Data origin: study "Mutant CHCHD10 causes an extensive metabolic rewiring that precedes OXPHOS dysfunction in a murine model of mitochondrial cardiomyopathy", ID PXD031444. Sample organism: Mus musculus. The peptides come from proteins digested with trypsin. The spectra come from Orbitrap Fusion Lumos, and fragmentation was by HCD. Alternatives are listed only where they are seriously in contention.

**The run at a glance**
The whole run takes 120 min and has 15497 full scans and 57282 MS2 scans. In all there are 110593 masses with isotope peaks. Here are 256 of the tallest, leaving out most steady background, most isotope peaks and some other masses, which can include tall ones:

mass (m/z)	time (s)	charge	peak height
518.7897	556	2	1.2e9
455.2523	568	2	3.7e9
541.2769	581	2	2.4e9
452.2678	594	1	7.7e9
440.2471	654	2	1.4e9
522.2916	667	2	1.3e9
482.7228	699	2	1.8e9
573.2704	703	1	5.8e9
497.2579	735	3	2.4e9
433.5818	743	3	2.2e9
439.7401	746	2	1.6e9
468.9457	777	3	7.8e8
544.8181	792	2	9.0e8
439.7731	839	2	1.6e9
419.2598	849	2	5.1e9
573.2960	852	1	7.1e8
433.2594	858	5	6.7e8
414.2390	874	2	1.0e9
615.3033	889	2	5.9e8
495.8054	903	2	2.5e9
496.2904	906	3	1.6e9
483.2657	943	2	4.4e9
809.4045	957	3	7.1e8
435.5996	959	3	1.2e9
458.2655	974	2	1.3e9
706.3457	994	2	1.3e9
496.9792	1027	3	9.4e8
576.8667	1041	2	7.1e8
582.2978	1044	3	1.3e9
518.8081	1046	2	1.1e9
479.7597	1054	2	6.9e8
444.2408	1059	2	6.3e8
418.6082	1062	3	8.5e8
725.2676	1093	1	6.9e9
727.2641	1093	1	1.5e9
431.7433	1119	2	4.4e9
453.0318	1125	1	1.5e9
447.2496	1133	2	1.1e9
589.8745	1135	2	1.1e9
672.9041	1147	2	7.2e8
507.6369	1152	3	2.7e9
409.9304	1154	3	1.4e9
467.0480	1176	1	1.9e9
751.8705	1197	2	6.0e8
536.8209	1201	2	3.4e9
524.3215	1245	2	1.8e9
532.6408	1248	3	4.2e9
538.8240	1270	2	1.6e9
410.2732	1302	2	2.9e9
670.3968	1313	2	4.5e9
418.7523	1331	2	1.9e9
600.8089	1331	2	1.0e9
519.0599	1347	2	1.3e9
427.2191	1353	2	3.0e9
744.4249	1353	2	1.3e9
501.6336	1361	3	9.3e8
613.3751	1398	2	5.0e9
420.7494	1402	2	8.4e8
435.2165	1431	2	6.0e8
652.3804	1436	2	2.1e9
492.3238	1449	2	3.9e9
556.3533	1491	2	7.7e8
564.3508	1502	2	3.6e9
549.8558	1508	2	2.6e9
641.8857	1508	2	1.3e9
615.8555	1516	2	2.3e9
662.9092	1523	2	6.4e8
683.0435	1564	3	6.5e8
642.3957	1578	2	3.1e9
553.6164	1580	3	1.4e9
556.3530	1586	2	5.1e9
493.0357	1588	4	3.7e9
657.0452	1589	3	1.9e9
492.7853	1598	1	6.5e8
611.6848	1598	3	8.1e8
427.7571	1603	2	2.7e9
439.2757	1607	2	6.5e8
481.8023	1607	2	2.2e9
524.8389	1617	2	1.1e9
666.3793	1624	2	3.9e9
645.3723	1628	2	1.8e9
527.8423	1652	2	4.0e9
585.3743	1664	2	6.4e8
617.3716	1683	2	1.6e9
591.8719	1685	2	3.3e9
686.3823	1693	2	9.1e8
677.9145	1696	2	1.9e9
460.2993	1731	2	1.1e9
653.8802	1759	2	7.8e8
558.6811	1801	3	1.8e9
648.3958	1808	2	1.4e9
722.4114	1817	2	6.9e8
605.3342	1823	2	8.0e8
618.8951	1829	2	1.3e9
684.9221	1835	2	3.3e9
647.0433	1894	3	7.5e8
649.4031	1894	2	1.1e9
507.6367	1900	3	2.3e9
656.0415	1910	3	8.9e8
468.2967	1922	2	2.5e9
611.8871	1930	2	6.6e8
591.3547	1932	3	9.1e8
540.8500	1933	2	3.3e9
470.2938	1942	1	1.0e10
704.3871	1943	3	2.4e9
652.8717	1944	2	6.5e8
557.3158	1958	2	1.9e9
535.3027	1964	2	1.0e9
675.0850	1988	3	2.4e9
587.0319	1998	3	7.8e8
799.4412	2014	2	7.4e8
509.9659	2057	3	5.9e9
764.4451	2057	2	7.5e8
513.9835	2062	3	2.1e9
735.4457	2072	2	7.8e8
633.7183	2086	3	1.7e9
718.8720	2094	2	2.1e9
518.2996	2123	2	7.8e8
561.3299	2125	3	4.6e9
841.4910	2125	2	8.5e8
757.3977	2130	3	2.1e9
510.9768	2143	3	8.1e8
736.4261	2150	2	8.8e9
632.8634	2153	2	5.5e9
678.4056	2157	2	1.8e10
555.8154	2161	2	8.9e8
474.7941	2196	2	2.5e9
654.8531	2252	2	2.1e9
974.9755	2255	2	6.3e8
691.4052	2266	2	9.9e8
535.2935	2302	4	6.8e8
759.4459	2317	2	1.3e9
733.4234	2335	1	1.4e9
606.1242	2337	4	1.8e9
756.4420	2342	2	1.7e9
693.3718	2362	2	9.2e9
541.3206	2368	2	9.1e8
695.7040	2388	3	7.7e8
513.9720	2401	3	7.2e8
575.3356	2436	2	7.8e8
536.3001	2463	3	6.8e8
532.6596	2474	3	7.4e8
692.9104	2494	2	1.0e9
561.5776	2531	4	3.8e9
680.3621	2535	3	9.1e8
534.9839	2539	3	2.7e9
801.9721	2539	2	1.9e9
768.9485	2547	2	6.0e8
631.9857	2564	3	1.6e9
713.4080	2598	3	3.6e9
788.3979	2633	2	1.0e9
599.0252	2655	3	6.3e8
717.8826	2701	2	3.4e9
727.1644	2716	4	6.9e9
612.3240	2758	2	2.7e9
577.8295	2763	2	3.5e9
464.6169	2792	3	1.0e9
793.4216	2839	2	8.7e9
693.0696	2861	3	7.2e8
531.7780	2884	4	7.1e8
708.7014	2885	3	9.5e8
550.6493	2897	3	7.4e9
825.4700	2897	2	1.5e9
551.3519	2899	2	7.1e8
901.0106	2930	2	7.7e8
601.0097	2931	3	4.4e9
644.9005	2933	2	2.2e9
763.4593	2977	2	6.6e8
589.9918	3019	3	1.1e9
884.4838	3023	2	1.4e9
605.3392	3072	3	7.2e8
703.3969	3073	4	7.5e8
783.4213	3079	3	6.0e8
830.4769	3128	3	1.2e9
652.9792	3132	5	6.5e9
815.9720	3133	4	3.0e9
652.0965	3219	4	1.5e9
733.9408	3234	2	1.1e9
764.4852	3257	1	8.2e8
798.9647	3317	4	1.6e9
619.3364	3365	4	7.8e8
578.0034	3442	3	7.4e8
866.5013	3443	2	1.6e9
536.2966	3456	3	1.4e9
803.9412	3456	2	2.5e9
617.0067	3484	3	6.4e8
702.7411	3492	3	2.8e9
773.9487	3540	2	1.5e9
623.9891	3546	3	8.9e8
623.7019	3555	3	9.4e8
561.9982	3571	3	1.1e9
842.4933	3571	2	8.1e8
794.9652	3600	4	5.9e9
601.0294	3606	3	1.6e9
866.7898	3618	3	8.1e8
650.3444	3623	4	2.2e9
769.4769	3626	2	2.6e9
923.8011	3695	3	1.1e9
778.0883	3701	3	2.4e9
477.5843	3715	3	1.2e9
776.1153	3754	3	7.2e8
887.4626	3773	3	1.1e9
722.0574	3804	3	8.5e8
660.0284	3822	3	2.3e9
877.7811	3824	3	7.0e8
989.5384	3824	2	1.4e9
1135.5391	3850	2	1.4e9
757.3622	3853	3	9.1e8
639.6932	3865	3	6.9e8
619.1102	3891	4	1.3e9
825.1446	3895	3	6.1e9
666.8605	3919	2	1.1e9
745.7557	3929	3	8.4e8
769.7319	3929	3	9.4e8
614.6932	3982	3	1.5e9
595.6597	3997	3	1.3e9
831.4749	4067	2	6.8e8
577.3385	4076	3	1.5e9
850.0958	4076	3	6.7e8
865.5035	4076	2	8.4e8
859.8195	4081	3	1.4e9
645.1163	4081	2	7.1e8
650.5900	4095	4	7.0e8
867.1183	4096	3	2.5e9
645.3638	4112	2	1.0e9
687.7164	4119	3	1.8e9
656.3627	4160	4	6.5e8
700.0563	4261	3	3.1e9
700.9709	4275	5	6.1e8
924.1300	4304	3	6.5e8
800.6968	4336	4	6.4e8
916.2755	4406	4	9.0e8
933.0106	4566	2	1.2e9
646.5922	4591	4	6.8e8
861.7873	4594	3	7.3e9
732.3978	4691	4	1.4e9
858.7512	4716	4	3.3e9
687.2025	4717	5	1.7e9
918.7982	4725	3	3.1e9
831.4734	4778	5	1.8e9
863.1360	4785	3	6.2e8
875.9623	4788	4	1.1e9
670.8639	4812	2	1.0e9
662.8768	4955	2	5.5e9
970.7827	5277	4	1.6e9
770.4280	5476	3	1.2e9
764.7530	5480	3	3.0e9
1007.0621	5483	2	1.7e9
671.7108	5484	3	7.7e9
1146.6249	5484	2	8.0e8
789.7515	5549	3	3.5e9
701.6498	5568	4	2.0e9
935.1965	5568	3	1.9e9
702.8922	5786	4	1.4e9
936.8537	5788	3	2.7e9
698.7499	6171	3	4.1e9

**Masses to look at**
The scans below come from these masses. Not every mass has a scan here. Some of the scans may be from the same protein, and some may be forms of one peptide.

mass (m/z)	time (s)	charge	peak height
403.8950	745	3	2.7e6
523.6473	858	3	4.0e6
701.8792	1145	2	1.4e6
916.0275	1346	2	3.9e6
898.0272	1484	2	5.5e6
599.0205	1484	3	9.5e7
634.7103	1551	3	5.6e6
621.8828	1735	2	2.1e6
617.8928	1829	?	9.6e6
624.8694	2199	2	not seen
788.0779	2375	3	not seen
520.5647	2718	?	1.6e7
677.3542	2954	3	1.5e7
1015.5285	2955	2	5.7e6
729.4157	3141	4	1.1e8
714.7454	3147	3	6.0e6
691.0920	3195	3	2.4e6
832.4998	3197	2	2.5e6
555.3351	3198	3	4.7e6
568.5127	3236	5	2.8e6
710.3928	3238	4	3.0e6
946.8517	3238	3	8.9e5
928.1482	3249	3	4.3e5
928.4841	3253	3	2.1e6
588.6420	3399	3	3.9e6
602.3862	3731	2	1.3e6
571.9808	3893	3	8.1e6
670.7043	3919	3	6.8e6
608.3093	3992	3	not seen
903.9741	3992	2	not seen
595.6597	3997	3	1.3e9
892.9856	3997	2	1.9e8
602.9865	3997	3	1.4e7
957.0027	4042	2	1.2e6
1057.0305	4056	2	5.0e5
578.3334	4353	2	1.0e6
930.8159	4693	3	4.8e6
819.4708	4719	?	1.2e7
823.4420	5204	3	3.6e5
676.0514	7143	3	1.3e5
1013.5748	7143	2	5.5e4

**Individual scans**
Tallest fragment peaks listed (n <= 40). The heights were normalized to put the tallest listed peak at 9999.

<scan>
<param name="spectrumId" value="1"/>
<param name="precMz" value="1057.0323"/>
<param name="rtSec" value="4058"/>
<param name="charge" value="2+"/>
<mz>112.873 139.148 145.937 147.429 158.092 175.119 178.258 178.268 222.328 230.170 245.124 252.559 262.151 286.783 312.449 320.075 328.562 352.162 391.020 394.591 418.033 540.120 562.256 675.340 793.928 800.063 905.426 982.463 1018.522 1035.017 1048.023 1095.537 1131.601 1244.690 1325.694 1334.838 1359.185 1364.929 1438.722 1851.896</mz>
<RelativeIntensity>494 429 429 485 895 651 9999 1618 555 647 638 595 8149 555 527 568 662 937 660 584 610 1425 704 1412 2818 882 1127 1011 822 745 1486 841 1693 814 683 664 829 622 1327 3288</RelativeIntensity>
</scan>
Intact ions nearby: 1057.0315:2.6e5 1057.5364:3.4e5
What it could be:
1. [+42.0106]-ASNPDRGEILLTELQGDSR, 99%
Identified fragments: y1-NH3+ at 158.09, y1+ at 175.12, y2-NH3+ at 245.12, y2+ at 262.15, y5+ at 562.26, y6+ at 675.34, y14++ at 793.93, y8+ at 905.43, b9+ at 982.46, y9+ at 1018.52, precursor-H2O++ at 1048.02, b10+ at 1095.54, y10+ at 1131.60, y11+ at 1244.69, b13+ at 1438.72, b17+ at 1851.90

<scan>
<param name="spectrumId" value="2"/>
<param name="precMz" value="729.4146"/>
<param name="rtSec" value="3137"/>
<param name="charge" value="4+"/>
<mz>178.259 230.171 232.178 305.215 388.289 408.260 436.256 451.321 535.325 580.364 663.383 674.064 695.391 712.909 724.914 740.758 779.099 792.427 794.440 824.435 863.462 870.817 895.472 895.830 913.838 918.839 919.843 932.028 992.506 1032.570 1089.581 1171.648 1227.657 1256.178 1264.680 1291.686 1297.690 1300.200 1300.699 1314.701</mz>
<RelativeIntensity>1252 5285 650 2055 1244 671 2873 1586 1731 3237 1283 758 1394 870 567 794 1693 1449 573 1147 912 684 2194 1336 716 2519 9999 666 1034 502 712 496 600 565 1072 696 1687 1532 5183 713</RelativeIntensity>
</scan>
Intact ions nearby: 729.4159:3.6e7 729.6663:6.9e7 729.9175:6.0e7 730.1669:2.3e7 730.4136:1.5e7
What it could be:
1. [+304.2071]-MVQEAEK[+304.2071]YK[+304.2071]AEDEK[+304.2071], 99%
Identified fragments: tag ion at 305.22, a1+ at 408.26, b1+ at 436.26, y1+ at 451.32, b2+ at 535.33, y2+ at 580.36, b3+ at 663.38, b9+++ at 674.06, y3+ at 695.39, b7++ at 712.91, precursor-H2O++++ at 724.91, b11+++ at 740.76, b12+++ at 779.10, b4+ at 792.43, b8++ at 794.44, y4+ at 824.44, b5+ at 863.46, y5+ at 895.47, b6+ at 992.51

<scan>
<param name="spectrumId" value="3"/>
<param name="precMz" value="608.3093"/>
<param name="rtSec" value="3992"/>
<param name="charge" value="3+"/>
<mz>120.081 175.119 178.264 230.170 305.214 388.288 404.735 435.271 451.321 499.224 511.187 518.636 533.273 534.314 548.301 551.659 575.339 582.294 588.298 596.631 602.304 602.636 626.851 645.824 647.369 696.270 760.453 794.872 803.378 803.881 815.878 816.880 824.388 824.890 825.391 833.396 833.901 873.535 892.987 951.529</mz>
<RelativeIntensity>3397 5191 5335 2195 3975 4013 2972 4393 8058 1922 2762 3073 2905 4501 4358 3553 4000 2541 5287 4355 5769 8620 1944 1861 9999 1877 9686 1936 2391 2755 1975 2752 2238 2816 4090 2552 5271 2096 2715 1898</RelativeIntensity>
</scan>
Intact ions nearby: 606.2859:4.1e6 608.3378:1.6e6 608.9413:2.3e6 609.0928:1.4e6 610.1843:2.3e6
What it could be: not identified

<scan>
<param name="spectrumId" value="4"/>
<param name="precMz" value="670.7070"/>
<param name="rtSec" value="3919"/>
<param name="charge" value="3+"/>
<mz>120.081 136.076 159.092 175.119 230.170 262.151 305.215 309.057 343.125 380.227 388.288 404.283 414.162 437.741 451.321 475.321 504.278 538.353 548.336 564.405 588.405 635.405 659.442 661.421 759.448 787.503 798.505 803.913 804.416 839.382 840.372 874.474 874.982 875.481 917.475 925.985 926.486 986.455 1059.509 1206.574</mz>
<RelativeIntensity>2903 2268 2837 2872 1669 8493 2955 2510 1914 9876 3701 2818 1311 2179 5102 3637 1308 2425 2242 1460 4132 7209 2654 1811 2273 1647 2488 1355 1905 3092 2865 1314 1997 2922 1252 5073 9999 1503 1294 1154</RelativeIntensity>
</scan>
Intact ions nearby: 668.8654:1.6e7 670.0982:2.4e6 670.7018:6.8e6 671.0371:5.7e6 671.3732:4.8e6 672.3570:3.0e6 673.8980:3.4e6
What it could be:
1. [+304.2071]-VAIAQFSDDVRLESR, 99%
Identified fragments: Imm-F at 120.08, y1+ at 175.12, y2+ at 262.15, tag ion at 305.22, y6++ at 380.23, b1+ at 404.28, y7++ at 437.74, b2+ at 475.32, y4+ at 504.28, b3+ at 588.41, b4+ at 659.44, y6+ at 759.45, b5+ at 787.50, y14++ at 803.91, y14++ M+1 at 804.42, y7+ at 874.47, b13++ at 874.98, b13++ M+1 at 875.48, y9-NH3+ at 1059.51, y10-NH3+ at 1206.57

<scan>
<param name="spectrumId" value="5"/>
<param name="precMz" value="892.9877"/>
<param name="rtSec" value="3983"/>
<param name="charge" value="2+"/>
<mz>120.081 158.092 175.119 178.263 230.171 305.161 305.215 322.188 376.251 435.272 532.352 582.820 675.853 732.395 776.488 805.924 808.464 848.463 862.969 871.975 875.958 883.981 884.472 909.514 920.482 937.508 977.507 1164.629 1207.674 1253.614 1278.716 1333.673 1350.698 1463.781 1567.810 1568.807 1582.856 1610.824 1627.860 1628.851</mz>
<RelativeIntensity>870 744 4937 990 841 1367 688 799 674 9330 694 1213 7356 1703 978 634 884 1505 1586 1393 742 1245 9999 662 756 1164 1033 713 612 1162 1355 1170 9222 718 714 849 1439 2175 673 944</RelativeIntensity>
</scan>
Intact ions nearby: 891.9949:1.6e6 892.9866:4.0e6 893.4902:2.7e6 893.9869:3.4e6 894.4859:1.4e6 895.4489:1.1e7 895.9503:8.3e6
What it could be:
1. [+304.2071]-ARFEELNADLFR, 99%
Identified fragments: Imm-F at 120.08, y1-NH3+ at 158.09, y1+ at 175.12, y2-NH3+ at 305.16, tag ion at 305.22, y2+ at 322.19, b1+ at 376.25, y3+ at 435.27, b2+ at 532.35, b7++ at 582.82, b9++ at 675.85, b10++ at 732.40, b11++ at 805.92, b4+ at 808.46, y7+ at 848.46, precursor-H2O++ at 883.98, precursor-NH3++ at 884.47, a5+ at 909.51, b5-NH3+ at 920.48, b5+ at 937.51, y8+ at 977.51, b7+ at 1164.63, y10+ at 1253.61, b9-NH3+ at 1333.67, b9+ at 1350.70, b10+ at 1463.78

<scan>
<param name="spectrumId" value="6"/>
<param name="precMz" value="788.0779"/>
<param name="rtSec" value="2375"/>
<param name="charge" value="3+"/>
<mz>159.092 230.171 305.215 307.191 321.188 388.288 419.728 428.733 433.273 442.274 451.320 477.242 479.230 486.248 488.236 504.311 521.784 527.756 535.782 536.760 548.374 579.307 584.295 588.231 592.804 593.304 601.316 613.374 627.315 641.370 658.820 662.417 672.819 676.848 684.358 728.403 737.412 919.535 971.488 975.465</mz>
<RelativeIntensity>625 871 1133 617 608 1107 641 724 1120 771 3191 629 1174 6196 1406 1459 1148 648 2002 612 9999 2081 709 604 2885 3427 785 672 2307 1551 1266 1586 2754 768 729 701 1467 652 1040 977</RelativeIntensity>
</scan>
What it could be:
1. [+304.2071]-QAHSQDVNC[+57.0215]VAWNPK[+304.2071], 99%
Identified fragments: Imm-W at 159.09, tag ion at 305.22, b3++ at 321.19, b5-H2O++ at 419.73, b5++ at 428.73, b1+ at 433.27, y1+ at 451.32, b6-H2O++ at 477.24, b6++ at 486.25, b2+ at 504.31, b7++ at 535.78, y2+ at 548.37, b8-NH3++ at 584.30, b8++ at 592.80, b8++ M+1 at 593.30, a3+ at 613.37, b3+ at 641.37, y3+ at 662.42, b9++ at 672.82, b4+ at 728.40, y5+ at 919.54, b6+ at 971.49

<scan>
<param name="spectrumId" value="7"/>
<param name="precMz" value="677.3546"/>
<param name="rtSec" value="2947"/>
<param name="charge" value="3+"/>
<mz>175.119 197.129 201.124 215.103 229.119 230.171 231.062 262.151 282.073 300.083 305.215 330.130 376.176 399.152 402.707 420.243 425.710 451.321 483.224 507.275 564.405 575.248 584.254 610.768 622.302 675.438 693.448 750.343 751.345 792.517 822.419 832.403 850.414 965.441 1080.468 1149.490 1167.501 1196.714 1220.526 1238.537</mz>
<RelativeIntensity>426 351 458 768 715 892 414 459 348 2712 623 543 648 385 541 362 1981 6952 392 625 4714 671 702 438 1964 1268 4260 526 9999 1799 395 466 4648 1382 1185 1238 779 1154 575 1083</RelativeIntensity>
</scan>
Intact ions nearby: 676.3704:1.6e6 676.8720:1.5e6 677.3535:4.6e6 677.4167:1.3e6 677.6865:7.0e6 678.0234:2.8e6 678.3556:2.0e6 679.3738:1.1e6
What it could be:
1. [+304.2071]-SDDEVDDSAVELK[+304.2071], 99%
Identified fragments: int(EV-CO) at 201.12, int(VD) at 215.10, int(EV) at 229.12, int(DD) at 231.06, tag ion at 305.22, int(VDD) at 330.13, y1+ at 451.32, b2+ at 507.28, y2+ at 564.41, b3+ at 622.30, y3-H2O+ at 675.44, y3+ at 693.45, b4+ at 751.35, y4+ at 792.52, a5+ at 822.42, b5-H2O+ at 832.40, b5+ at 850.41, b6+ at 965.44, b7+ at 1080.47, b8-H2O+ at 1149.49, b8+ at 1167.50, b9-H2O+ at 1220.53, b9+ at 1238.54

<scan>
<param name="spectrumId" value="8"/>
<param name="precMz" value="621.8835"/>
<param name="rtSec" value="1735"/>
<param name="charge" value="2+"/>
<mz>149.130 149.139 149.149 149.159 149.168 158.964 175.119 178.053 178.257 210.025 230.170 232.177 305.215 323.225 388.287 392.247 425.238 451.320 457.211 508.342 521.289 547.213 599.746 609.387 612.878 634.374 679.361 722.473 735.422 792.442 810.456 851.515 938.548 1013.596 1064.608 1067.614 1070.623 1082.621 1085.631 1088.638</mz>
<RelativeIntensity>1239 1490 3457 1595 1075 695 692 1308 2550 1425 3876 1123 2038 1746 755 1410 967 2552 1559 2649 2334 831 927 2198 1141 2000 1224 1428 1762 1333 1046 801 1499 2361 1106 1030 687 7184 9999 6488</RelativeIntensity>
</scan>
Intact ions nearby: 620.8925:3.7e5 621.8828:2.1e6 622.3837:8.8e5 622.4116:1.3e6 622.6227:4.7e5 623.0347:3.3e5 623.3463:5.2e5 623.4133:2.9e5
What it could be:
1. [+304.2071]-SELLAHLR, 90%
Identified fragments: y1+ at 175.12, tag ion at 305.22, b1+ at 392.25, b2+ at 521.29, y5+ at 609.39, precursor-H2O++ at 612.88, b3+ at 634.37, y6+ at 722.47, y7+ at 851.52

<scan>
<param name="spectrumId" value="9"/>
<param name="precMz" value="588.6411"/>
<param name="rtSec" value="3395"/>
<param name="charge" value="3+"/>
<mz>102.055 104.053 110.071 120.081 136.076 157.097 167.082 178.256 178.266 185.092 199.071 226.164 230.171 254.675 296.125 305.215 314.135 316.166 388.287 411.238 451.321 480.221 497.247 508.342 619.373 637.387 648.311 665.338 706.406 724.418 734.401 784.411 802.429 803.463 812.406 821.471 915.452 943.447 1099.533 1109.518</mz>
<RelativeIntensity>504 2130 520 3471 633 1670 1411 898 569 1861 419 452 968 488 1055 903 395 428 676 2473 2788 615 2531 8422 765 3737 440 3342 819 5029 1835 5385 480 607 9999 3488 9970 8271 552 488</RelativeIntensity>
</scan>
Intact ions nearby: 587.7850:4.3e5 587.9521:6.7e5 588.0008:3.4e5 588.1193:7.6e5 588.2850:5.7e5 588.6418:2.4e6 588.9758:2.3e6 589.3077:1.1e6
What it could be:
1. [+304.2071]-VAVC[+57.0215]DMM[+15.9949]EGK[+304.2071], 60%
2. [+304.2071]-VAVC[+57.0215]DM[+15.9949]MEGK[+304.2071], 35%
Identified fragments for the leading candidate: Imm-E at 102.06, Imm-M at 104.05, y1++ at 226.16, y2++ at 254.68, tag ion at 305.22, y1+ at 451.32, y2+ at 508.34, y3-H2O+ at 619.37, y3+ at 637.39, b7-H2O+ at 1109.52

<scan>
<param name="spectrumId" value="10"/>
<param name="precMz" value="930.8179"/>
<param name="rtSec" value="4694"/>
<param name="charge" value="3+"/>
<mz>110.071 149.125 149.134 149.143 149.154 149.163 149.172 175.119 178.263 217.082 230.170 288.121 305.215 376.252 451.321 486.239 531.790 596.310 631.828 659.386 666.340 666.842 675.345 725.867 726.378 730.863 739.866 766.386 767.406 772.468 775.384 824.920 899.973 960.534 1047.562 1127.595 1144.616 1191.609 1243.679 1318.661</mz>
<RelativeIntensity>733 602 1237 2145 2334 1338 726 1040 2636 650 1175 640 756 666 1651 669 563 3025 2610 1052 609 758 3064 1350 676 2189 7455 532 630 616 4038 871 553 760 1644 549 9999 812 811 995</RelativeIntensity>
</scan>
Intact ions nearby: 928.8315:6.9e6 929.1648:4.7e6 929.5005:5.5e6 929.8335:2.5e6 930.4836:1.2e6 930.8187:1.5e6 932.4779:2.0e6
What it could be: unidentified
Part of the spectrum fits: [+304.2071]-ARAEAMQEASEAVPSGMLSVLGQR, charge 3, m/z 931.49; its peaks: y1+ at 175.12, y6+ at 659.39, y7+ at 772.47, y9+ at 960.53, y10+ at 1047.56, y11+ at 1144.62, b8+ at 1191.61, y12+ at 1243.68

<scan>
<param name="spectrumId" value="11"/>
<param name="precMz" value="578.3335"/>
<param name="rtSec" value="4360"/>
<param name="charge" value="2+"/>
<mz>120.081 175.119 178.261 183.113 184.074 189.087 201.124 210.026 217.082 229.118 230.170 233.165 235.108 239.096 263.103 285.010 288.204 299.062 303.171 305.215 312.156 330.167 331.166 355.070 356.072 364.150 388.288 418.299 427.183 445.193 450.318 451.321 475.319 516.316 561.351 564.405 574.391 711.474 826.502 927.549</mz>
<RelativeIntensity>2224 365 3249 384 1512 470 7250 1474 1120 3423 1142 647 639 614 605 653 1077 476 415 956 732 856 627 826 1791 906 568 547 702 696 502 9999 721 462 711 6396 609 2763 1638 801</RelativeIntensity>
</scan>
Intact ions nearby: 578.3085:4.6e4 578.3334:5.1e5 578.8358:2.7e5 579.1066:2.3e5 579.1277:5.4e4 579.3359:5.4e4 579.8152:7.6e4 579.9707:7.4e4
What it could be:
1. DLTDFLK[+304.2071], 98%
Identified fragments: Imm-F at 120.08, int(TD-CO) at 189.09, a2+ at 201.12, int(TD) at 217.08, b2+ at 229.12, int(DF-CO) at 235.11, int(DF) at 263.10, tag ion at 305.22, b3-H2O+ at 312.16, b3+ at 330.17, int(TDF) at 364.15, b4-H2O+ at 427.18, b4+ at 445.19, y1+ at 451.32, y2+ at 564.41, y3+ at 711.47, y4+ at 826.50, y5+ at 927.55

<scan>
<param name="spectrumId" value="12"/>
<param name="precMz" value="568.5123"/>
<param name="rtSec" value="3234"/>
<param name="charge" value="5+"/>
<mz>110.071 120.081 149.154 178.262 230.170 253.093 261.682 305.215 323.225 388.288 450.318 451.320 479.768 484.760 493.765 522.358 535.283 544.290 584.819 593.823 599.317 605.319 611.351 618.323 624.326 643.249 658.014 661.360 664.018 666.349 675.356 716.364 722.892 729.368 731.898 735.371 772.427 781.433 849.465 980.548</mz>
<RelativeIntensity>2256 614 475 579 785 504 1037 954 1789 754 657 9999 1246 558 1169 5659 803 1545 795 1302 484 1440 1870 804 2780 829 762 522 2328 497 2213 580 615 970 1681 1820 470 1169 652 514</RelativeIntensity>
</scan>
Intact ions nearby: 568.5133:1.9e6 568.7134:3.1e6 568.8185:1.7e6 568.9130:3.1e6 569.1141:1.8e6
What it could be:
1. [+304.2071]-TGISEGHTVYIVHDGFEGLAK[+304.2071], 99%
Identified fragments: Imm-H at 110.07, Imm-F at 120.08, int(HD) at 253.09, y2++ at 261.68, tag ion at 305.22, y1+ at 451.32, b7-H2O++ at 484.76, b7++ at 493.77, y2+ at 522.36, b8-H2O++ at 535.28, b8++ at 544.29, b9-H2O++ at 584.82, b9++ at 593.82, b14+++ at 605.32, b15+++ at 624.33, b10-H2O++ at 666.35, b10++ at 675.36, b17+++ at 716.36, b11-H2O++ at 722.89, b11++ at 731.90, b18+++ at 735.37, b12-H2O++ at 772.43, b12++ at 781.43, b6+ at 849.47

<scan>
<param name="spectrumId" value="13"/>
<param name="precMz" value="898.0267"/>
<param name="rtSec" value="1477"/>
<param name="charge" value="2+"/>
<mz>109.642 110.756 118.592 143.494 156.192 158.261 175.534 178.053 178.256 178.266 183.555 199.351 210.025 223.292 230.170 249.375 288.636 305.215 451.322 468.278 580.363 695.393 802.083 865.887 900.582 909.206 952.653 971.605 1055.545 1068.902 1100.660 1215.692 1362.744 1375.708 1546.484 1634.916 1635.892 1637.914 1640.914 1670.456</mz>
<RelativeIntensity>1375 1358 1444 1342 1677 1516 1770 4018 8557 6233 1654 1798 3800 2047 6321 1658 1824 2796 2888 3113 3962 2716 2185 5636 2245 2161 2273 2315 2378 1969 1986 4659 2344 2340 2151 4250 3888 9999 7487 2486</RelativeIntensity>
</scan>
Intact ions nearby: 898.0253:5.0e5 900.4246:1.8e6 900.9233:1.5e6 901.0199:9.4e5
Relative to scan 2, the neutral mass is about 1119.59 Da lighter. Recurring here: that scan's y1+, y2+ and y3+.
What it could be:
1. [+304.2071]-YK[+304.2071]AEDEK[+304.2071], 99%
Identified fragments: tag ion at 305.22, y1+ at 451.32, b1+ at 468.28, y2+ at 580.36, y3+ at 695.39, b2+ at 900.58, b3+ at 971.61, b4+ at 1100.66, b5+ at 1215.69

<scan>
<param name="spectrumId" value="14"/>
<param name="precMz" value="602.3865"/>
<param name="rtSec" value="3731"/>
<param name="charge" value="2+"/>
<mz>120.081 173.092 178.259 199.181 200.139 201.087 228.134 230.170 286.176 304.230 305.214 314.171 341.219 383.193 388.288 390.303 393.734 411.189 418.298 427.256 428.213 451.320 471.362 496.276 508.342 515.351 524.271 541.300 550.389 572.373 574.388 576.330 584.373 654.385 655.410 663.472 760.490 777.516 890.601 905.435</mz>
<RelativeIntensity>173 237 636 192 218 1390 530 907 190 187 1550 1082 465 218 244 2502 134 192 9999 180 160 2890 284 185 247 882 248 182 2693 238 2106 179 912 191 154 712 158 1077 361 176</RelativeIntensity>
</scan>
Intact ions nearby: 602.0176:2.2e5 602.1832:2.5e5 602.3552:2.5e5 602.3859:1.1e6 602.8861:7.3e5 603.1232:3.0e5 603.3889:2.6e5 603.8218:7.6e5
What it could be:
1. AEILNLVK[+304.2071], 99%
Identified fragments: a2+ at 173.09, b2+ at 201.09, a3+ at 286.18, tag ion at 305.21, b3+ at 314.17, int(ILN) at 341.22, b4+ at 427.26, y1+ at 451.32, b5-NH3+ at 524.27, b5+ at 541.30, y2+ at 550.39, b6+ at 654.39, y3+ at 663.47, y4-NH3+ at 760.49, y4+ at 777.52, y5+ at 890.60

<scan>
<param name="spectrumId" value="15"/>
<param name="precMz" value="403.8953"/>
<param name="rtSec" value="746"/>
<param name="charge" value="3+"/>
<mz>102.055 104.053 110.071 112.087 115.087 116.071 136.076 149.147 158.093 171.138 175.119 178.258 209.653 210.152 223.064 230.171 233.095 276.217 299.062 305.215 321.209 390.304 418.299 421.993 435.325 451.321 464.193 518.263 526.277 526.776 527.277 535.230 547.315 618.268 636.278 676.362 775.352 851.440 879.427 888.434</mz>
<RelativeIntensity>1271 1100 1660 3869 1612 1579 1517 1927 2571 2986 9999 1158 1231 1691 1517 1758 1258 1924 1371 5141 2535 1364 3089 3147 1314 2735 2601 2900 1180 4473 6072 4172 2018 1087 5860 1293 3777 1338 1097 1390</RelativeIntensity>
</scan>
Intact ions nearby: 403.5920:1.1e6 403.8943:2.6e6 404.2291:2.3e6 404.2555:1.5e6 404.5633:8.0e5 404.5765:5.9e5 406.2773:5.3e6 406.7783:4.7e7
What it could be:
1. [+304.2071]-LRTAC[+57.0215]ER, 99%
Identified fragments: Imm-E at 102.06, Imm-R-NH3 at 112.09, y1-NH3+ at 158.09, y1+ at 175.12, tag ion at 305.22, a1+ at 390.30, b1+ at 418.30, y3+ at 464.19, y4+ at 535.23, y5-H2O+ at 618.27, y5+ at 636.28, y6-NH3+ at 775.35

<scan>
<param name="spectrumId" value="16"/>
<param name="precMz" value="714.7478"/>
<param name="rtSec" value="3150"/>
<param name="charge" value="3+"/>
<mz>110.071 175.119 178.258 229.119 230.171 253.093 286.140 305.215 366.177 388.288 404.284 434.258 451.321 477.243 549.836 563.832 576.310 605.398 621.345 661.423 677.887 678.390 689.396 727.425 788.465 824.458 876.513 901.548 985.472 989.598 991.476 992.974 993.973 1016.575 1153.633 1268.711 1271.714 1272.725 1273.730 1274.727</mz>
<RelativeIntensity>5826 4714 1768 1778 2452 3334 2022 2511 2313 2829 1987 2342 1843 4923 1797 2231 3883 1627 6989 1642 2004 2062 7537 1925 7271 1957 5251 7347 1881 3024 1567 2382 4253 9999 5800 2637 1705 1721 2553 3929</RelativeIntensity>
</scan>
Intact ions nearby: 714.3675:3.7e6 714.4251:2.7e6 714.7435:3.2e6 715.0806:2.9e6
What it could be:
1. LDK[+304.2071]SQIHDIVLVGGSTR, 99%
Identified fragments: Imm-H at 110.07, y1+ at 175.12, b2+ at 229.12, int(HD) at 253.09, tag ion at 305.22, int(IHD) at 366.18, y5+ at 477.24, b7++ at 563.83, y6+ at 576.31, b8++ at 621.35, b3+ at 661.42, b9++ at 677.89, b9++ M+1 at 678.39, y7+ at 689.40, b10++ at 727.43, y8+ at 788.47, b5+ at 876.51, y9+ at 901.55, b6+ at 989.60, y10+ at 1016.58, y11+ at 1153.63

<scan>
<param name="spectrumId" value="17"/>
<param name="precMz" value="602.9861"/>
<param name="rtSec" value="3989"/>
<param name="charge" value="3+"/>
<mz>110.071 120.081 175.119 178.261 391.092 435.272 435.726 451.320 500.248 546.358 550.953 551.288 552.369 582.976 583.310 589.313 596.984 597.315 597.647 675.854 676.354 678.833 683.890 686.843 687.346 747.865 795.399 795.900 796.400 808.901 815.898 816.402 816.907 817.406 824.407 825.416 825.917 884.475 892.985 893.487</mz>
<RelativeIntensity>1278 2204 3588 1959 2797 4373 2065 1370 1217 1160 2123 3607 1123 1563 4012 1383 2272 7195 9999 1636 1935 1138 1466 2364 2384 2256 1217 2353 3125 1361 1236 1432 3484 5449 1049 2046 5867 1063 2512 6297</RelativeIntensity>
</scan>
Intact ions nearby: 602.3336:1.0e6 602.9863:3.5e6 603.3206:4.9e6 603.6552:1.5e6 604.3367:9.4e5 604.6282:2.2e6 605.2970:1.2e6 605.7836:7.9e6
What it could be: unidentified

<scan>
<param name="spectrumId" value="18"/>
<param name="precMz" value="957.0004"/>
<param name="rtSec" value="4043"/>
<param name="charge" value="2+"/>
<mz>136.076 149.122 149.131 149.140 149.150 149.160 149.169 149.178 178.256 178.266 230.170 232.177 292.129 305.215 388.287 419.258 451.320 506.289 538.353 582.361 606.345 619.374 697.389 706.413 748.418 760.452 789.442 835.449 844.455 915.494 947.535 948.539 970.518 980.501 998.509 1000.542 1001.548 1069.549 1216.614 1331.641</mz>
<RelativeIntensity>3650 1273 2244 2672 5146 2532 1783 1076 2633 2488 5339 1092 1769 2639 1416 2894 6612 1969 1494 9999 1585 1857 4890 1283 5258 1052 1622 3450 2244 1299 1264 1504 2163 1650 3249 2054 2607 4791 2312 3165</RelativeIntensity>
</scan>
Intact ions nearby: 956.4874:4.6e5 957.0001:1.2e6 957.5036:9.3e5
What it could be:
1. [+304.2071]-NSLESYAFN[+0.9840]MK[+304.2071], 99%
Identified fragments: Imm-Y at 136.08, tag ion at 305.22, b1+ at 419.26, y1+ at 451.32, b2+ at 506.29, y2+ at 582.36, b3+ at 619.37, y3+ at 697.39, b4+ at 748.42, b5+ at 835.45, y4+ at 844.46, y5+ at 915.49, a6+ at 970.52, b6-H2O+ at 980.50, b6+ at 998.51, b7+ at 1069.55, b8+ at 1216.61, b9+ at 1331.64

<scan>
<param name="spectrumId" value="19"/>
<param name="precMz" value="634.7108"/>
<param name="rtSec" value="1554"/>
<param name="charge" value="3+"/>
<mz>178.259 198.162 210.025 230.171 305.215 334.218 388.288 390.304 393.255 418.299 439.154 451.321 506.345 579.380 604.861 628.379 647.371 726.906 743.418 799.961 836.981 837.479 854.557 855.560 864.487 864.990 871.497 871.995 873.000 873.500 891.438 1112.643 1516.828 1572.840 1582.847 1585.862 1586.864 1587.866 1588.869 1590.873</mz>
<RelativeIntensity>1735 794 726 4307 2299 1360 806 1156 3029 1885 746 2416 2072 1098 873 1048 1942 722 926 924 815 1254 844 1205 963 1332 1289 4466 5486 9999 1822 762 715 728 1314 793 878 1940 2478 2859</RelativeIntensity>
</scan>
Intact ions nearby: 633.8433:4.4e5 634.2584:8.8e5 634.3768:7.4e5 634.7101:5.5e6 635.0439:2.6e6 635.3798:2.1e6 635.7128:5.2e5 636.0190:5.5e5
What it could be:
1. [+304.2071]-INDEDK[+304.2071]QK[+304.2071], 99%
Identified fragments: tag ion at 305.22, a1+ at 390.30, b1+ at 418.30, y1+ at 451.32, y3++ at 506.35, y2+ at 579.38, y5++ at 628.38, b3+ at 647.37, b5+ at 891.44

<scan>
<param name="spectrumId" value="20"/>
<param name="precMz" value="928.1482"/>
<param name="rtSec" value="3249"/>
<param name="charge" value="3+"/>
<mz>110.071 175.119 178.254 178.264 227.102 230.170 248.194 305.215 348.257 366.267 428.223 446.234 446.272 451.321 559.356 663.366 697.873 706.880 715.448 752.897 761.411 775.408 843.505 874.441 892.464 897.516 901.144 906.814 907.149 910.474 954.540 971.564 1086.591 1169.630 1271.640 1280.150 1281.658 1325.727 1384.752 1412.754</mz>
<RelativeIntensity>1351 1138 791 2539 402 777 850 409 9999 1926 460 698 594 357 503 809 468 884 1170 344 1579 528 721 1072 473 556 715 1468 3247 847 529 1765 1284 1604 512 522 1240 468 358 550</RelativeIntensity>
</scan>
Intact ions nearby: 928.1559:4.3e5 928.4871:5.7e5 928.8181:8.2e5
What it could be:
1. [+304.2071]-TRPEFYLNSHM[+15.9949]DQQGVISAIR, 99%
Identified fragments: Imm-H at 110.07, y1+ at 175.12, tag ion at 305.22, y4+ at 446.27, y5+ at 559.36, b8++ at 663.37, b9-H2O++ at 697.87, b9++ at 706.88, y7+ at 715.45, b10++ at 775.41, y8+ at 843.51, precursor-CH4SO+++ at 906.81, precursor-CH4SO+++ M+1 at 907.15, y9-NH3+ at 954.54, y9+ at 971.56, y10+ at 1086.59, y11-CH4SO+ at 1169.63, b8+ at 1325.73, a9+ at 1384.75, b9+ at 1412.75

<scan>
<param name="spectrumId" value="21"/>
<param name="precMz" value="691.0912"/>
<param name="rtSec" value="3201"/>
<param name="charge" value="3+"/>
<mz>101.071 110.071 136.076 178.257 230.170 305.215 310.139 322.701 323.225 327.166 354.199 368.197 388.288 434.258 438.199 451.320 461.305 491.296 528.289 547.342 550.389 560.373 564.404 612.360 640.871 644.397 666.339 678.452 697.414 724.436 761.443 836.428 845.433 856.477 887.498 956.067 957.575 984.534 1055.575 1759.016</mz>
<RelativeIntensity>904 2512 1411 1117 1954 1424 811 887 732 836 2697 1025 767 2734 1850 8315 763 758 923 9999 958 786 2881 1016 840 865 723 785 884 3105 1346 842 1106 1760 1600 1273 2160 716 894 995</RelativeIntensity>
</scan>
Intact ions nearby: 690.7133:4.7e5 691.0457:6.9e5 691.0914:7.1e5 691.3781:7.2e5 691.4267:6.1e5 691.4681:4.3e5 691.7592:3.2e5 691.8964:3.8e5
What it could be:
1. [+304.2071]-DK[+304.2071]ELEGLQVK[+304.2071], 99%
Identified fragments: Imm-Q at 101.07, tag ion at 305.22, y1+ at 451.32, b3++ at 491.30, y2+ at 550.39, b5++ at 612.36, b6++ at 640.87, y3+ at 678.45, b7++ at 697.41, b8++ at 761.44

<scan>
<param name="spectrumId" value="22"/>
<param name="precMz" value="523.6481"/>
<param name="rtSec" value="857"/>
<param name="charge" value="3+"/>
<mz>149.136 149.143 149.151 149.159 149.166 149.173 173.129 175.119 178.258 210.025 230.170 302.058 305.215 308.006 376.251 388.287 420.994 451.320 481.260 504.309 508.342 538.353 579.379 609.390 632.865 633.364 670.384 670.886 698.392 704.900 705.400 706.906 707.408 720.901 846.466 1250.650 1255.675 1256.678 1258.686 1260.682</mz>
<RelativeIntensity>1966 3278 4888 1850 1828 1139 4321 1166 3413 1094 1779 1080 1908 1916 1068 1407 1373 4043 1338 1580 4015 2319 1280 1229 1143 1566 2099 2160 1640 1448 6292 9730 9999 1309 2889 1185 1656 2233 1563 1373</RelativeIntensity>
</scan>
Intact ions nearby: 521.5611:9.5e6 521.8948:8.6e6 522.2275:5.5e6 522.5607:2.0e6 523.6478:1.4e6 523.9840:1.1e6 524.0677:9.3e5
What it could be:
1. [+304.2071]-RPEATTASK[+304.2071], 90%
Identified fragments: tag ion at 305.22, y1+ at 451.32, y2+ at 538.35, y3+ at 609.39, b3-NH3+ at 670.38

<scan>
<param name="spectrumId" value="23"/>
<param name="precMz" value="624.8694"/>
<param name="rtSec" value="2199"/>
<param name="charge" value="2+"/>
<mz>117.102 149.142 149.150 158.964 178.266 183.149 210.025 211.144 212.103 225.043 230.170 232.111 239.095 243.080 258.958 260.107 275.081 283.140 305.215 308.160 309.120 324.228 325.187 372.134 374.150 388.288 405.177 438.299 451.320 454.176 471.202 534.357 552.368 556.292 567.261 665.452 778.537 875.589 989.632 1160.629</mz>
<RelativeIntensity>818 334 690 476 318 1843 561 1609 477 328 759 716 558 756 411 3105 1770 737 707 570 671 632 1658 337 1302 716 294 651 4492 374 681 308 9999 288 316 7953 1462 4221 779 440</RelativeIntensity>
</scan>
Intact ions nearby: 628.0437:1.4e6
What it could be:
1. VC[+57.0215]NPIITK[+304.2071], 99%
Identified fragments: int(PI-CO) at 183.15, int(PI) at 211.14, int(NP) at 212.10, a2+ at 232.11, b2+ at 260.11, int(C[+57.0215]N) at 275.08, tag ion at 305.22, int(PII) at 324.23, int(NPI) at 325.19, int(C[+57.0215]NP) at 372.13, b3+ at 374.15, y5++ at 438.30, y1+ at 451.32, b4-NH3+ at 454.18, b4+ at 471.20, y2-H2O+ at 534.36, y2+ at 552.37, b5-NH3+ at 567.26, y3+ at 665.45, y4+ at 778.54, y5+ at 875.59, y6+ at 989.63

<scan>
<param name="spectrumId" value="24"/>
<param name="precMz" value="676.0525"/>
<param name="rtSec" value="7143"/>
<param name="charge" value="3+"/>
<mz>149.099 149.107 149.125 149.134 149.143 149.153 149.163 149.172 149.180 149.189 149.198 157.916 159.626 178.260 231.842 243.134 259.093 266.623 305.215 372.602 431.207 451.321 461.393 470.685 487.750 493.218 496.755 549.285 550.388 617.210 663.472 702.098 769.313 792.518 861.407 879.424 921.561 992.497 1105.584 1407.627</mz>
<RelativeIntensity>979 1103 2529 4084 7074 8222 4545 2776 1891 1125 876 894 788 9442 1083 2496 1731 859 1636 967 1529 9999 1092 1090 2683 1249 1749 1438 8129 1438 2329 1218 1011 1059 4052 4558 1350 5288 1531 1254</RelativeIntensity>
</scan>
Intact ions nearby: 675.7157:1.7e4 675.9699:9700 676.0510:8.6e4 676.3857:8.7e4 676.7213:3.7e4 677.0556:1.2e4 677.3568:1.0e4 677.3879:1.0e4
What it could be:
1. [+304.2071]-N[+0.9840]EWGSLLEELVK[+304.2071], 98%
Identified fragments: tag ion at 305.22, y1+ at 451.32, b2+ at 549.29, y2+ at 550.39, y3+ at 663.47, y4+ at 792.52, b5-H2O+ at 861.41, b5+ at 879.42, y5+ at 921.56, b6+ at 992.50, b7+ at 1105.58

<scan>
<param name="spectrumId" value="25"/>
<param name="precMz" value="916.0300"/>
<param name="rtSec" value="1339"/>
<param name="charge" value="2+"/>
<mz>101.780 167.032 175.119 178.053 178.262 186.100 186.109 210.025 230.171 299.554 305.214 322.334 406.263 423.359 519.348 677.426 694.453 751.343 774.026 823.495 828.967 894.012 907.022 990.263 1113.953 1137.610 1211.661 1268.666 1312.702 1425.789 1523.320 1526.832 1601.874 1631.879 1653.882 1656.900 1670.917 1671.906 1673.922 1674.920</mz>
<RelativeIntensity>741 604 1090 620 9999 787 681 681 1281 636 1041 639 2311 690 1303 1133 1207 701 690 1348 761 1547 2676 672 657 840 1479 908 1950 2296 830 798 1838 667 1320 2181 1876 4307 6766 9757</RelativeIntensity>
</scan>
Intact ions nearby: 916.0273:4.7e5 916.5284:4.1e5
What it could be:
1. [+304.2071]-TLTGTTEESK[+304.2071]R, 99%
Identified fragments: y1+ at 175.12, tag ion at 305.21, b1+ at 406.26, b2+ at 519.35, y3+ at 694.45, y4+ at 823.50, b10++ at 828.97, precursor-H2O++ at 907.02, y8+ at 1211.66, y9+ at 1312.70, y10+ at 1425.79

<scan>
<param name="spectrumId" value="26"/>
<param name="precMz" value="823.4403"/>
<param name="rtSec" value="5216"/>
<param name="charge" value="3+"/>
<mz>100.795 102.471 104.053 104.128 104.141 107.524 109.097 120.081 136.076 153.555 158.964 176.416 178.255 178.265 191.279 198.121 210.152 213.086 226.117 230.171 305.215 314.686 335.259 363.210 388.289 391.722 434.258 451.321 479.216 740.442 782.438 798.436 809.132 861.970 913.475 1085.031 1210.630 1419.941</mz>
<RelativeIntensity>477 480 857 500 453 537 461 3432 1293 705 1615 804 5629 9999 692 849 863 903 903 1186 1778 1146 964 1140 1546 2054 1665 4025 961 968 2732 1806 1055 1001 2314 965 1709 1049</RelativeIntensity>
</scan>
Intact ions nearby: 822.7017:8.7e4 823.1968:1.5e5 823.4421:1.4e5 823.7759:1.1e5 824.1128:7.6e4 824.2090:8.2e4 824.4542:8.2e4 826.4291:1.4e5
What it could be:
1. [+304.2071]-EPPPGMFVVPDTVDMTK[+304.2071], 90%
Identified fragments: Imm-M at 104.05, Imm-F at 120.08, tag ion at 305.22, b1+ at 434.26, y1+ at 451.32, b5+ at 782.44, y4+ at 798.44, b6+ at 913.48, y8+ at 1210.63

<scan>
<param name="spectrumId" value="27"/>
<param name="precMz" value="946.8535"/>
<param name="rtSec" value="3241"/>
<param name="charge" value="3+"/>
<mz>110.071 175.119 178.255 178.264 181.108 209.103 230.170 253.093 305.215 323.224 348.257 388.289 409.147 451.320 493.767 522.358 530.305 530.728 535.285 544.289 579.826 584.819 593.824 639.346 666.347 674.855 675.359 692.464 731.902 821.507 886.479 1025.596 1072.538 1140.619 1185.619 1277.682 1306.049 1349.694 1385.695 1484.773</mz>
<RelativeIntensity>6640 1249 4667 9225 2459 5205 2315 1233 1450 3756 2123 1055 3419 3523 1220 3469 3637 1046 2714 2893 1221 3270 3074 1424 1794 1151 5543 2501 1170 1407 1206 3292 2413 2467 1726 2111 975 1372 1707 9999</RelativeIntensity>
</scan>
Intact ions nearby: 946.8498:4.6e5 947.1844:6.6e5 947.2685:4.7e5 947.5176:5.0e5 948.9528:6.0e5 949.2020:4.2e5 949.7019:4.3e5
Same neutral mass as scan 12, at another charge and at about the same time. Recurring here: scan 12's b7++, b8++, b9++, b10++, b11++, y1+ and y2+.
What it could be:
1. [+304.2071]-TGISEGHTVYIVHDGFEGLAK[+304.2071], 99%
Identified fragments: Imm-H at 110.07, int(HD) at 253.09, tag ion at 305.22, y1+ at 451.32, b7++ at 493.77, y2+ at 522.36, b8-H2O++ at 535.29, b8++ at 544.29, b9-H2O++ at 584.82, b9++ at 593.82, y9++ at 639.35, b10-H2O++ at 666.35, b10++ at 675.36, y4+ at 692.46, b11++ at 731.90, y5+ at 821.51, y7+ at 1025.60, y8+ at 1140.62, b20-H2O++ at 1185.62, y9+ at 1277.68, b10+ at 1349.69

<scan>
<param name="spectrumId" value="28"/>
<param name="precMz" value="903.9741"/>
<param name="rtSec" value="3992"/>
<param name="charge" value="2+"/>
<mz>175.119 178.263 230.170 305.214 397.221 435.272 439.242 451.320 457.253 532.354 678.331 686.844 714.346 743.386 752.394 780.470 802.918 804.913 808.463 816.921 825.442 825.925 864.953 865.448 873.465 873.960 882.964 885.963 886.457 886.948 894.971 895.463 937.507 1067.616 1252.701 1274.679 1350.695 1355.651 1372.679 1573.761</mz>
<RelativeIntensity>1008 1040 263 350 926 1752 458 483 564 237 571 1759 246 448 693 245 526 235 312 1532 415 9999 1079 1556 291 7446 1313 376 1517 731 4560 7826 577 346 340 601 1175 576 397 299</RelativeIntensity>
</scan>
What it could be:
1. [+304.2071]-ARFEELNADLFR + a sodium ion in place of a proton (+21.982 Da) (site open), 40%
Identified fragments: y1+ at 175.12, tag ion at 305.21, y3+ at 435.27, b2+ at 532.35, b9-NH3++ at 678.33, b9++ at 686.84, b10++ at 743.39, a4+ at 780.47, b4+ at 808.46, b11++ at 816.92, precursor-H2O++ at 894.97, precursor-NH3++ at 895.46, b9-NH3+ at 1355.65, b9+ at 1372.68

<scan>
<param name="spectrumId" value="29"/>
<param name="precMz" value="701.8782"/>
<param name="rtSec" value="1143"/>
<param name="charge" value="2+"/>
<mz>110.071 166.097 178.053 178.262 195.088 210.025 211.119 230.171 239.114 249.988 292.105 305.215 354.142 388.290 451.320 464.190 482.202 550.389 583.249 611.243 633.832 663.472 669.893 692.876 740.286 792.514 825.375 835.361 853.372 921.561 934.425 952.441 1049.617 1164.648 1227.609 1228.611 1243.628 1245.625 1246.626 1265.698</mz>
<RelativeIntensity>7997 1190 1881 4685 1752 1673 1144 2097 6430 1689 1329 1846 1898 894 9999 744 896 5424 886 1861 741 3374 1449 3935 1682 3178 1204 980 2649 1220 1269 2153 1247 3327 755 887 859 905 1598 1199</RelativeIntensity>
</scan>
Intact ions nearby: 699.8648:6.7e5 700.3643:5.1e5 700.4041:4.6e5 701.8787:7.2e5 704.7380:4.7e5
What it could be:
1. HTDQEELVK[+304.2071], 99%
Identified fragments: Imm-H at 110.07, a2+ at 211.12, b2+ at 239.11, tag ion at 305.22, b3+ at 354.14, y1+ at 451.32, b4-H2O+ at 464.19, b4+ at 482.20, y2+ at 550.39, a5+ at 583.25, b5+ at 611.24, y3+ at 663.47, precursor-H2O++ at 692.88, b6+ at 740.29, y4+ at 792.51, a7+ at 825.38, b7-H2O+ at 835.36, b7+ at 853.37, y5+ at 921.56, b8-H2O+ at 934.43, b8+ at 952.44, y6+ at 1049.62, y7+ at 1164.65, y8+ at 1265.70

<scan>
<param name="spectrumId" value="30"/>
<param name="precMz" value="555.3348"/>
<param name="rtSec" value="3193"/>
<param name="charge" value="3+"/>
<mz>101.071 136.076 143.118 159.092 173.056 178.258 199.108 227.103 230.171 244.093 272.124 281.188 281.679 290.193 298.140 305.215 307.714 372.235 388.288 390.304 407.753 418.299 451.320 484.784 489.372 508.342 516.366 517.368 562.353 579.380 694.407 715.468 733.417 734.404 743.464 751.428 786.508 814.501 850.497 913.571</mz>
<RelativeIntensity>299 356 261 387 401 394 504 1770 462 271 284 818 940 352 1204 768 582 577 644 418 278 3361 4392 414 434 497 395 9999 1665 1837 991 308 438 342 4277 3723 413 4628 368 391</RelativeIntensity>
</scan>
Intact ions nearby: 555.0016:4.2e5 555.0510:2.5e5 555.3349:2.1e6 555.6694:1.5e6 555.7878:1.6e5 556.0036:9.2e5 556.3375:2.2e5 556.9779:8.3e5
What it could be:
1. [+304.2071]-LVPEAVGDQK[+304.2071], 99%
Identified fragments: Imm-Q at 101.07, int(GD) at 173.06, int(PE-CO) at 199.11, int(PE) at 227.10, int(DQ) at 244.09, int(VGD) at 272.12, y2-NH3++ at 281.68, y2++ at 290.19, int(PEA) at 298.14, tag ion at 305.22, a1+ at 390.30, b1+ at 418.30, y1+ at 451.32, a2+ at 489.37, b2+ at 517.37, y2-NH3+ at 562.35, y2+ at 579.38, y3+ at 694.41, a4+ at 715.47, y4-H2O+ at 733.42, y4-NH3+ at 734.40, b4+ at 743.46, y4+ at 751.43, a5+ at 786.51, b5+ at 814.50, y5+ at 850.50, b6+ at 913.57

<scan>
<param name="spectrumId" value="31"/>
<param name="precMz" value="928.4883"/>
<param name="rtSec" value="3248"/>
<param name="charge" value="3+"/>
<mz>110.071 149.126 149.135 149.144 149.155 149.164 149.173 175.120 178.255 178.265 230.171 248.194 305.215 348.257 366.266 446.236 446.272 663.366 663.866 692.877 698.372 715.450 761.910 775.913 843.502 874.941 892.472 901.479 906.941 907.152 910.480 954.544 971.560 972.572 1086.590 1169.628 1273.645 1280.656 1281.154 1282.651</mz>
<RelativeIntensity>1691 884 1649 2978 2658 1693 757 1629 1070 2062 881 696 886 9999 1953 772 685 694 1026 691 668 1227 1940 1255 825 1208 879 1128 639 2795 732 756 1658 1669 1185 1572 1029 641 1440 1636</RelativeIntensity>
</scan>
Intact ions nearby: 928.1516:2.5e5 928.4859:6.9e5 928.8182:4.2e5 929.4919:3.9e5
What it could be:
1. [+304.2071]-TRPEFYLNSHM[+15.9949]DQQGVISAIR via the M+1 peak, 65%
2. [+304.2071]-TRPEFYLN[+0.9840]SHM[+15.9949]DQQGVISAIR, 10%
3. [+304.2071]-TRPEFYLNSH[+15.9949]MDQQGVISAIR via the M+1 peak, 10%
Identified fragments for the leading candidate: Imm-H at 110.07, y1+ at 175.12, tag ion at 305.22, y4+ at 446.27, b8++ at 663.37, b8++ M+1 at 663.87, b9-NH3++ at 698.37, y7+ at 715.45, y8+ at 843.50, y9-NH3+ at 954.54, y9+ at 971.56, y9+ M+1 at 972.57, y10+ at 1086.59, y11-CH4SO+ at 1169.63

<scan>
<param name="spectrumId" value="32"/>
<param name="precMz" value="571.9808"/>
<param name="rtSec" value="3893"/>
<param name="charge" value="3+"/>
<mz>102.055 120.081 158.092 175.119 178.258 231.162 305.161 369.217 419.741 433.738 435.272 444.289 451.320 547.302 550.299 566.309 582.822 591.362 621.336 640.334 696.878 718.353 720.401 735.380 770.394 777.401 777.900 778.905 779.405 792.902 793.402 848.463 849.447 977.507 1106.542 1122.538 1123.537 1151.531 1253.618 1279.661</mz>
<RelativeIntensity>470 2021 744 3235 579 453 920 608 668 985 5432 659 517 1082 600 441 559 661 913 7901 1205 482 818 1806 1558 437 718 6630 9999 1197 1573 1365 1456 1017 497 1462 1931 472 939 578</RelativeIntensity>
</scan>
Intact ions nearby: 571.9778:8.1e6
Compared with scan 5, this peptide measures about 71.04 Da lighter. Shared peaks include scan 5's y1+, y3+, y7+, y8+ and y10+. Moved by the same mass, divided by the ion's charge: that scan's b7++ to 547.30 (b6++ here), b9+ to 1279.66 (b8+ here), b9++ to 640.33 (b8++ here), b10++ to 696.88 (b9++ here).
What it could be:
1. [+304.2071]-RFEELNADLFR, 99%
Identified fragments: Imm-E at 102.06, Imm-F at 120.08, y1-NH3+ at 158.09, y1+ at 175.12, b1++ at 231.16, y2-NH3+ at 305.16, b3++ at 369.22, b4++ at 433.74, y3+ at 435.27, b6++ at 547.30, y4+ at 550.30, precursor-NH3+++ at 566.31, b7++ at 582.82, b2-NH3+ at 591.36, y5+ at 621.34, b8++ at 640.33, b9++ at 696.88, y6-NH3+ at 718.35, b3-NH3+ at 720.40, y6+ at 735.38, y7+ at 848.46, b4-NH3+ at 849.45, y8+ at 977.51, y9+ at 1106.54, y10+ at 1253.62, b8+ at 1279.66

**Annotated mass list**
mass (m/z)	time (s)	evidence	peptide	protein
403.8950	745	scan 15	[+304.2071]-LRTAC[+57.0215]ER	Hspa8 (or a close relative)
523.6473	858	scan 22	[+304.2071]-RPEATTASK[+304.2071]	Txlna
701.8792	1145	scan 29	HTDQEELVK[+304.2071]	Col6a3
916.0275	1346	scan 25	[+304.2071]-TLTGTTEESK[+304.2071]R	a variant or close relative of Col6a3
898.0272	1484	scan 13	[+304.2071]-YK[+304.2071]AEDEK[+304.2071]	Hspa8
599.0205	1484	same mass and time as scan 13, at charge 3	[+304.2071]-YK[+304.2071]AEDEK[+304.2071]	Hspa8
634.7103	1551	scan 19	[+304.2071]-INDEDK[+304.2071]QK[+304.2071]	Hspa8
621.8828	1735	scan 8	[+304.2071]-SELLAHLR	Col6a3
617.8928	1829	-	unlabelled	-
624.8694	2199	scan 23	VC[+57.0215]NPIITK[+304.2071]	Hspa8
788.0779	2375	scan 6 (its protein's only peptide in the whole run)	[+304.2071]-QAHSQDVNC[+57.0215]VAWNPK[+304.2071]	Ciao1 (rests on one peptide)
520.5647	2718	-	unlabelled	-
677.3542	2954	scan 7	[+304.2071]-SDDEVDDSAVELK[+304.2071]	Col6a3
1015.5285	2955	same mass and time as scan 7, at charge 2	[+304.2071]-SDDEVDDSAVELK[+304.2071]	Col6a3
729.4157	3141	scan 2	[+304.2071]-MVQEAEK[+304.2071]YK[+304.2071]AEDEK[+304.2071]	Hspa8
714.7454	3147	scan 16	LDK[+304.2071]SQIHDIVLVGGSTR	Hspa8
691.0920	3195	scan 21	[+304.2071]-DK[+304.2071]ELEGLQVK[+304.2071]	Txlna
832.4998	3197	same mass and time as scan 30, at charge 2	[+304.2071]-LVPEAVGDQK[+304.2071]	Cars1
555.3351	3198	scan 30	[+304.2071]-LVPEAVGDQK[+304.2071]	Cars1
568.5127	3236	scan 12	[+304.2071]-TGISEGHTVYIVHDGFEGLAK[+304.2071]	Pfkl
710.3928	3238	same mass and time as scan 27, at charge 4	[+304.2071]-TGISEGHTVYIVHDGFEGLAK[+304.2071]	Pfkl
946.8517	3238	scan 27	[+304.2071]-TGISEGHTVYIVHDGFEGLAK[+304.2071]	Pfkl
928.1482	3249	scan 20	[+304.2071]-TRPEFYLNSHM[+15.9949]DQQGVISAIR	Col6a3
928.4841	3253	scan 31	[+304.2071]-TRPEFYLNSHM[+15.9949]DQQGVISAIR via the M+1 peak (modification uncertain)	Col6a3
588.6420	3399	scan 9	[+304.2071]-VAVC[+57.0215]DMM[+15.9949]EGK[+304.2071] (site uncertain)	Ube2z
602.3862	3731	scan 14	AEILNLVK[+304.2071]	Col6a3
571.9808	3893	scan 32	[+304.2071]-RFEELNADLFR	Hspa8 (or a close relative)
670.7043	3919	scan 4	[+304.2071]-VAIAQFSDDVRLESR	Col6a3
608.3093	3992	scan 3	unlabelled	-
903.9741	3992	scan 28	[+304.2071]-ARFEELNADLFR and a sodium ion in place of a proton (+21.982 Da), position not fixed by the fragments (only a guess)	Hspa8 (or a close relative), if the peptide is right
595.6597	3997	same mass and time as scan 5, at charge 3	[+304.2071]-ARFEELNADLFR	Hspa8 (or a close relative)
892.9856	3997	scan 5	[+304.2071]-ARFEELNADLFR	Hspa8 (or a close relative)
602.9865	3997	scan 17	unlabelled	-
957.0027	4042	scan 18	[+304.2071]-NSLESYAFN[+0.9840]MK[+304.2071]	Hspa8
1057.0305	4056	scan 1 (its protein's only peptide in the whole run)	[+42.0106]-ASNPDRGEILLTELQGDSR	Pkn2 (rests on one peptide)
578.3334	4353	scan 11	DLTDFLK[+304.2071]	Col6a3
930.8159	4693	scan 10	unlabelled	-
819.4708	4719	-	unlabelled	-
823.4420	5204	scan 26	[+304.2071]-EPPPGMFVVPDTVDMTK[+304.2071]	Ube2z
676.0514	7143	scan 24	[+304.2071]-N[+0.9840]EWGSLLEELVK[+304.2071]	Pfkl
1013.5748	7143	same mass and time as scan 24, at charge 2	[+304.2071]-N[+0.9840]EWGSLLEELVK[+304.2071]	Pfkl

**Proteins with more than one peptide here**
- Scans 2, 5, 13, 15, 16, 18, 19, 23 and 32: 9 peptides of Heat shock cognate 71 kDa protein (Hspa8, P63017). These scans cover residues 263-269, 300-311, 326-342, 518-531, 540-550, 562-569 and 602-609 of its 646 residues. 3 of the peptides could also come from a close relative. Scan 28 may belong here too.
- Scans 4, 7, 8, 11, 14, 20, 25, 29 and 31: 8 peptides of Collagen alpha-3(VI) chain (Col6a3, E9PWQ3) or of its close relatives.
- Scans 9 and 26: 2 peptides of Ubiquitin-conjugating enzyme E2 Z (Ube2z, Q3UE37). These scans cover residues 116-132 and 253-262 of its 356 residues.
- Scans 12, 24 and 27: 2 peptides of ATP-dependent 6-phosphofructokinase, liver type (Pfkl, P12382). These scans cover residues 130-141 and 424-444 of its 780 residues.
- Scans 21 and 22: 2 peptides of Alpha-taxilin (Txlna, Q6PAM1). These scans cover residues 454-463 and 501-509 of its 554 residues.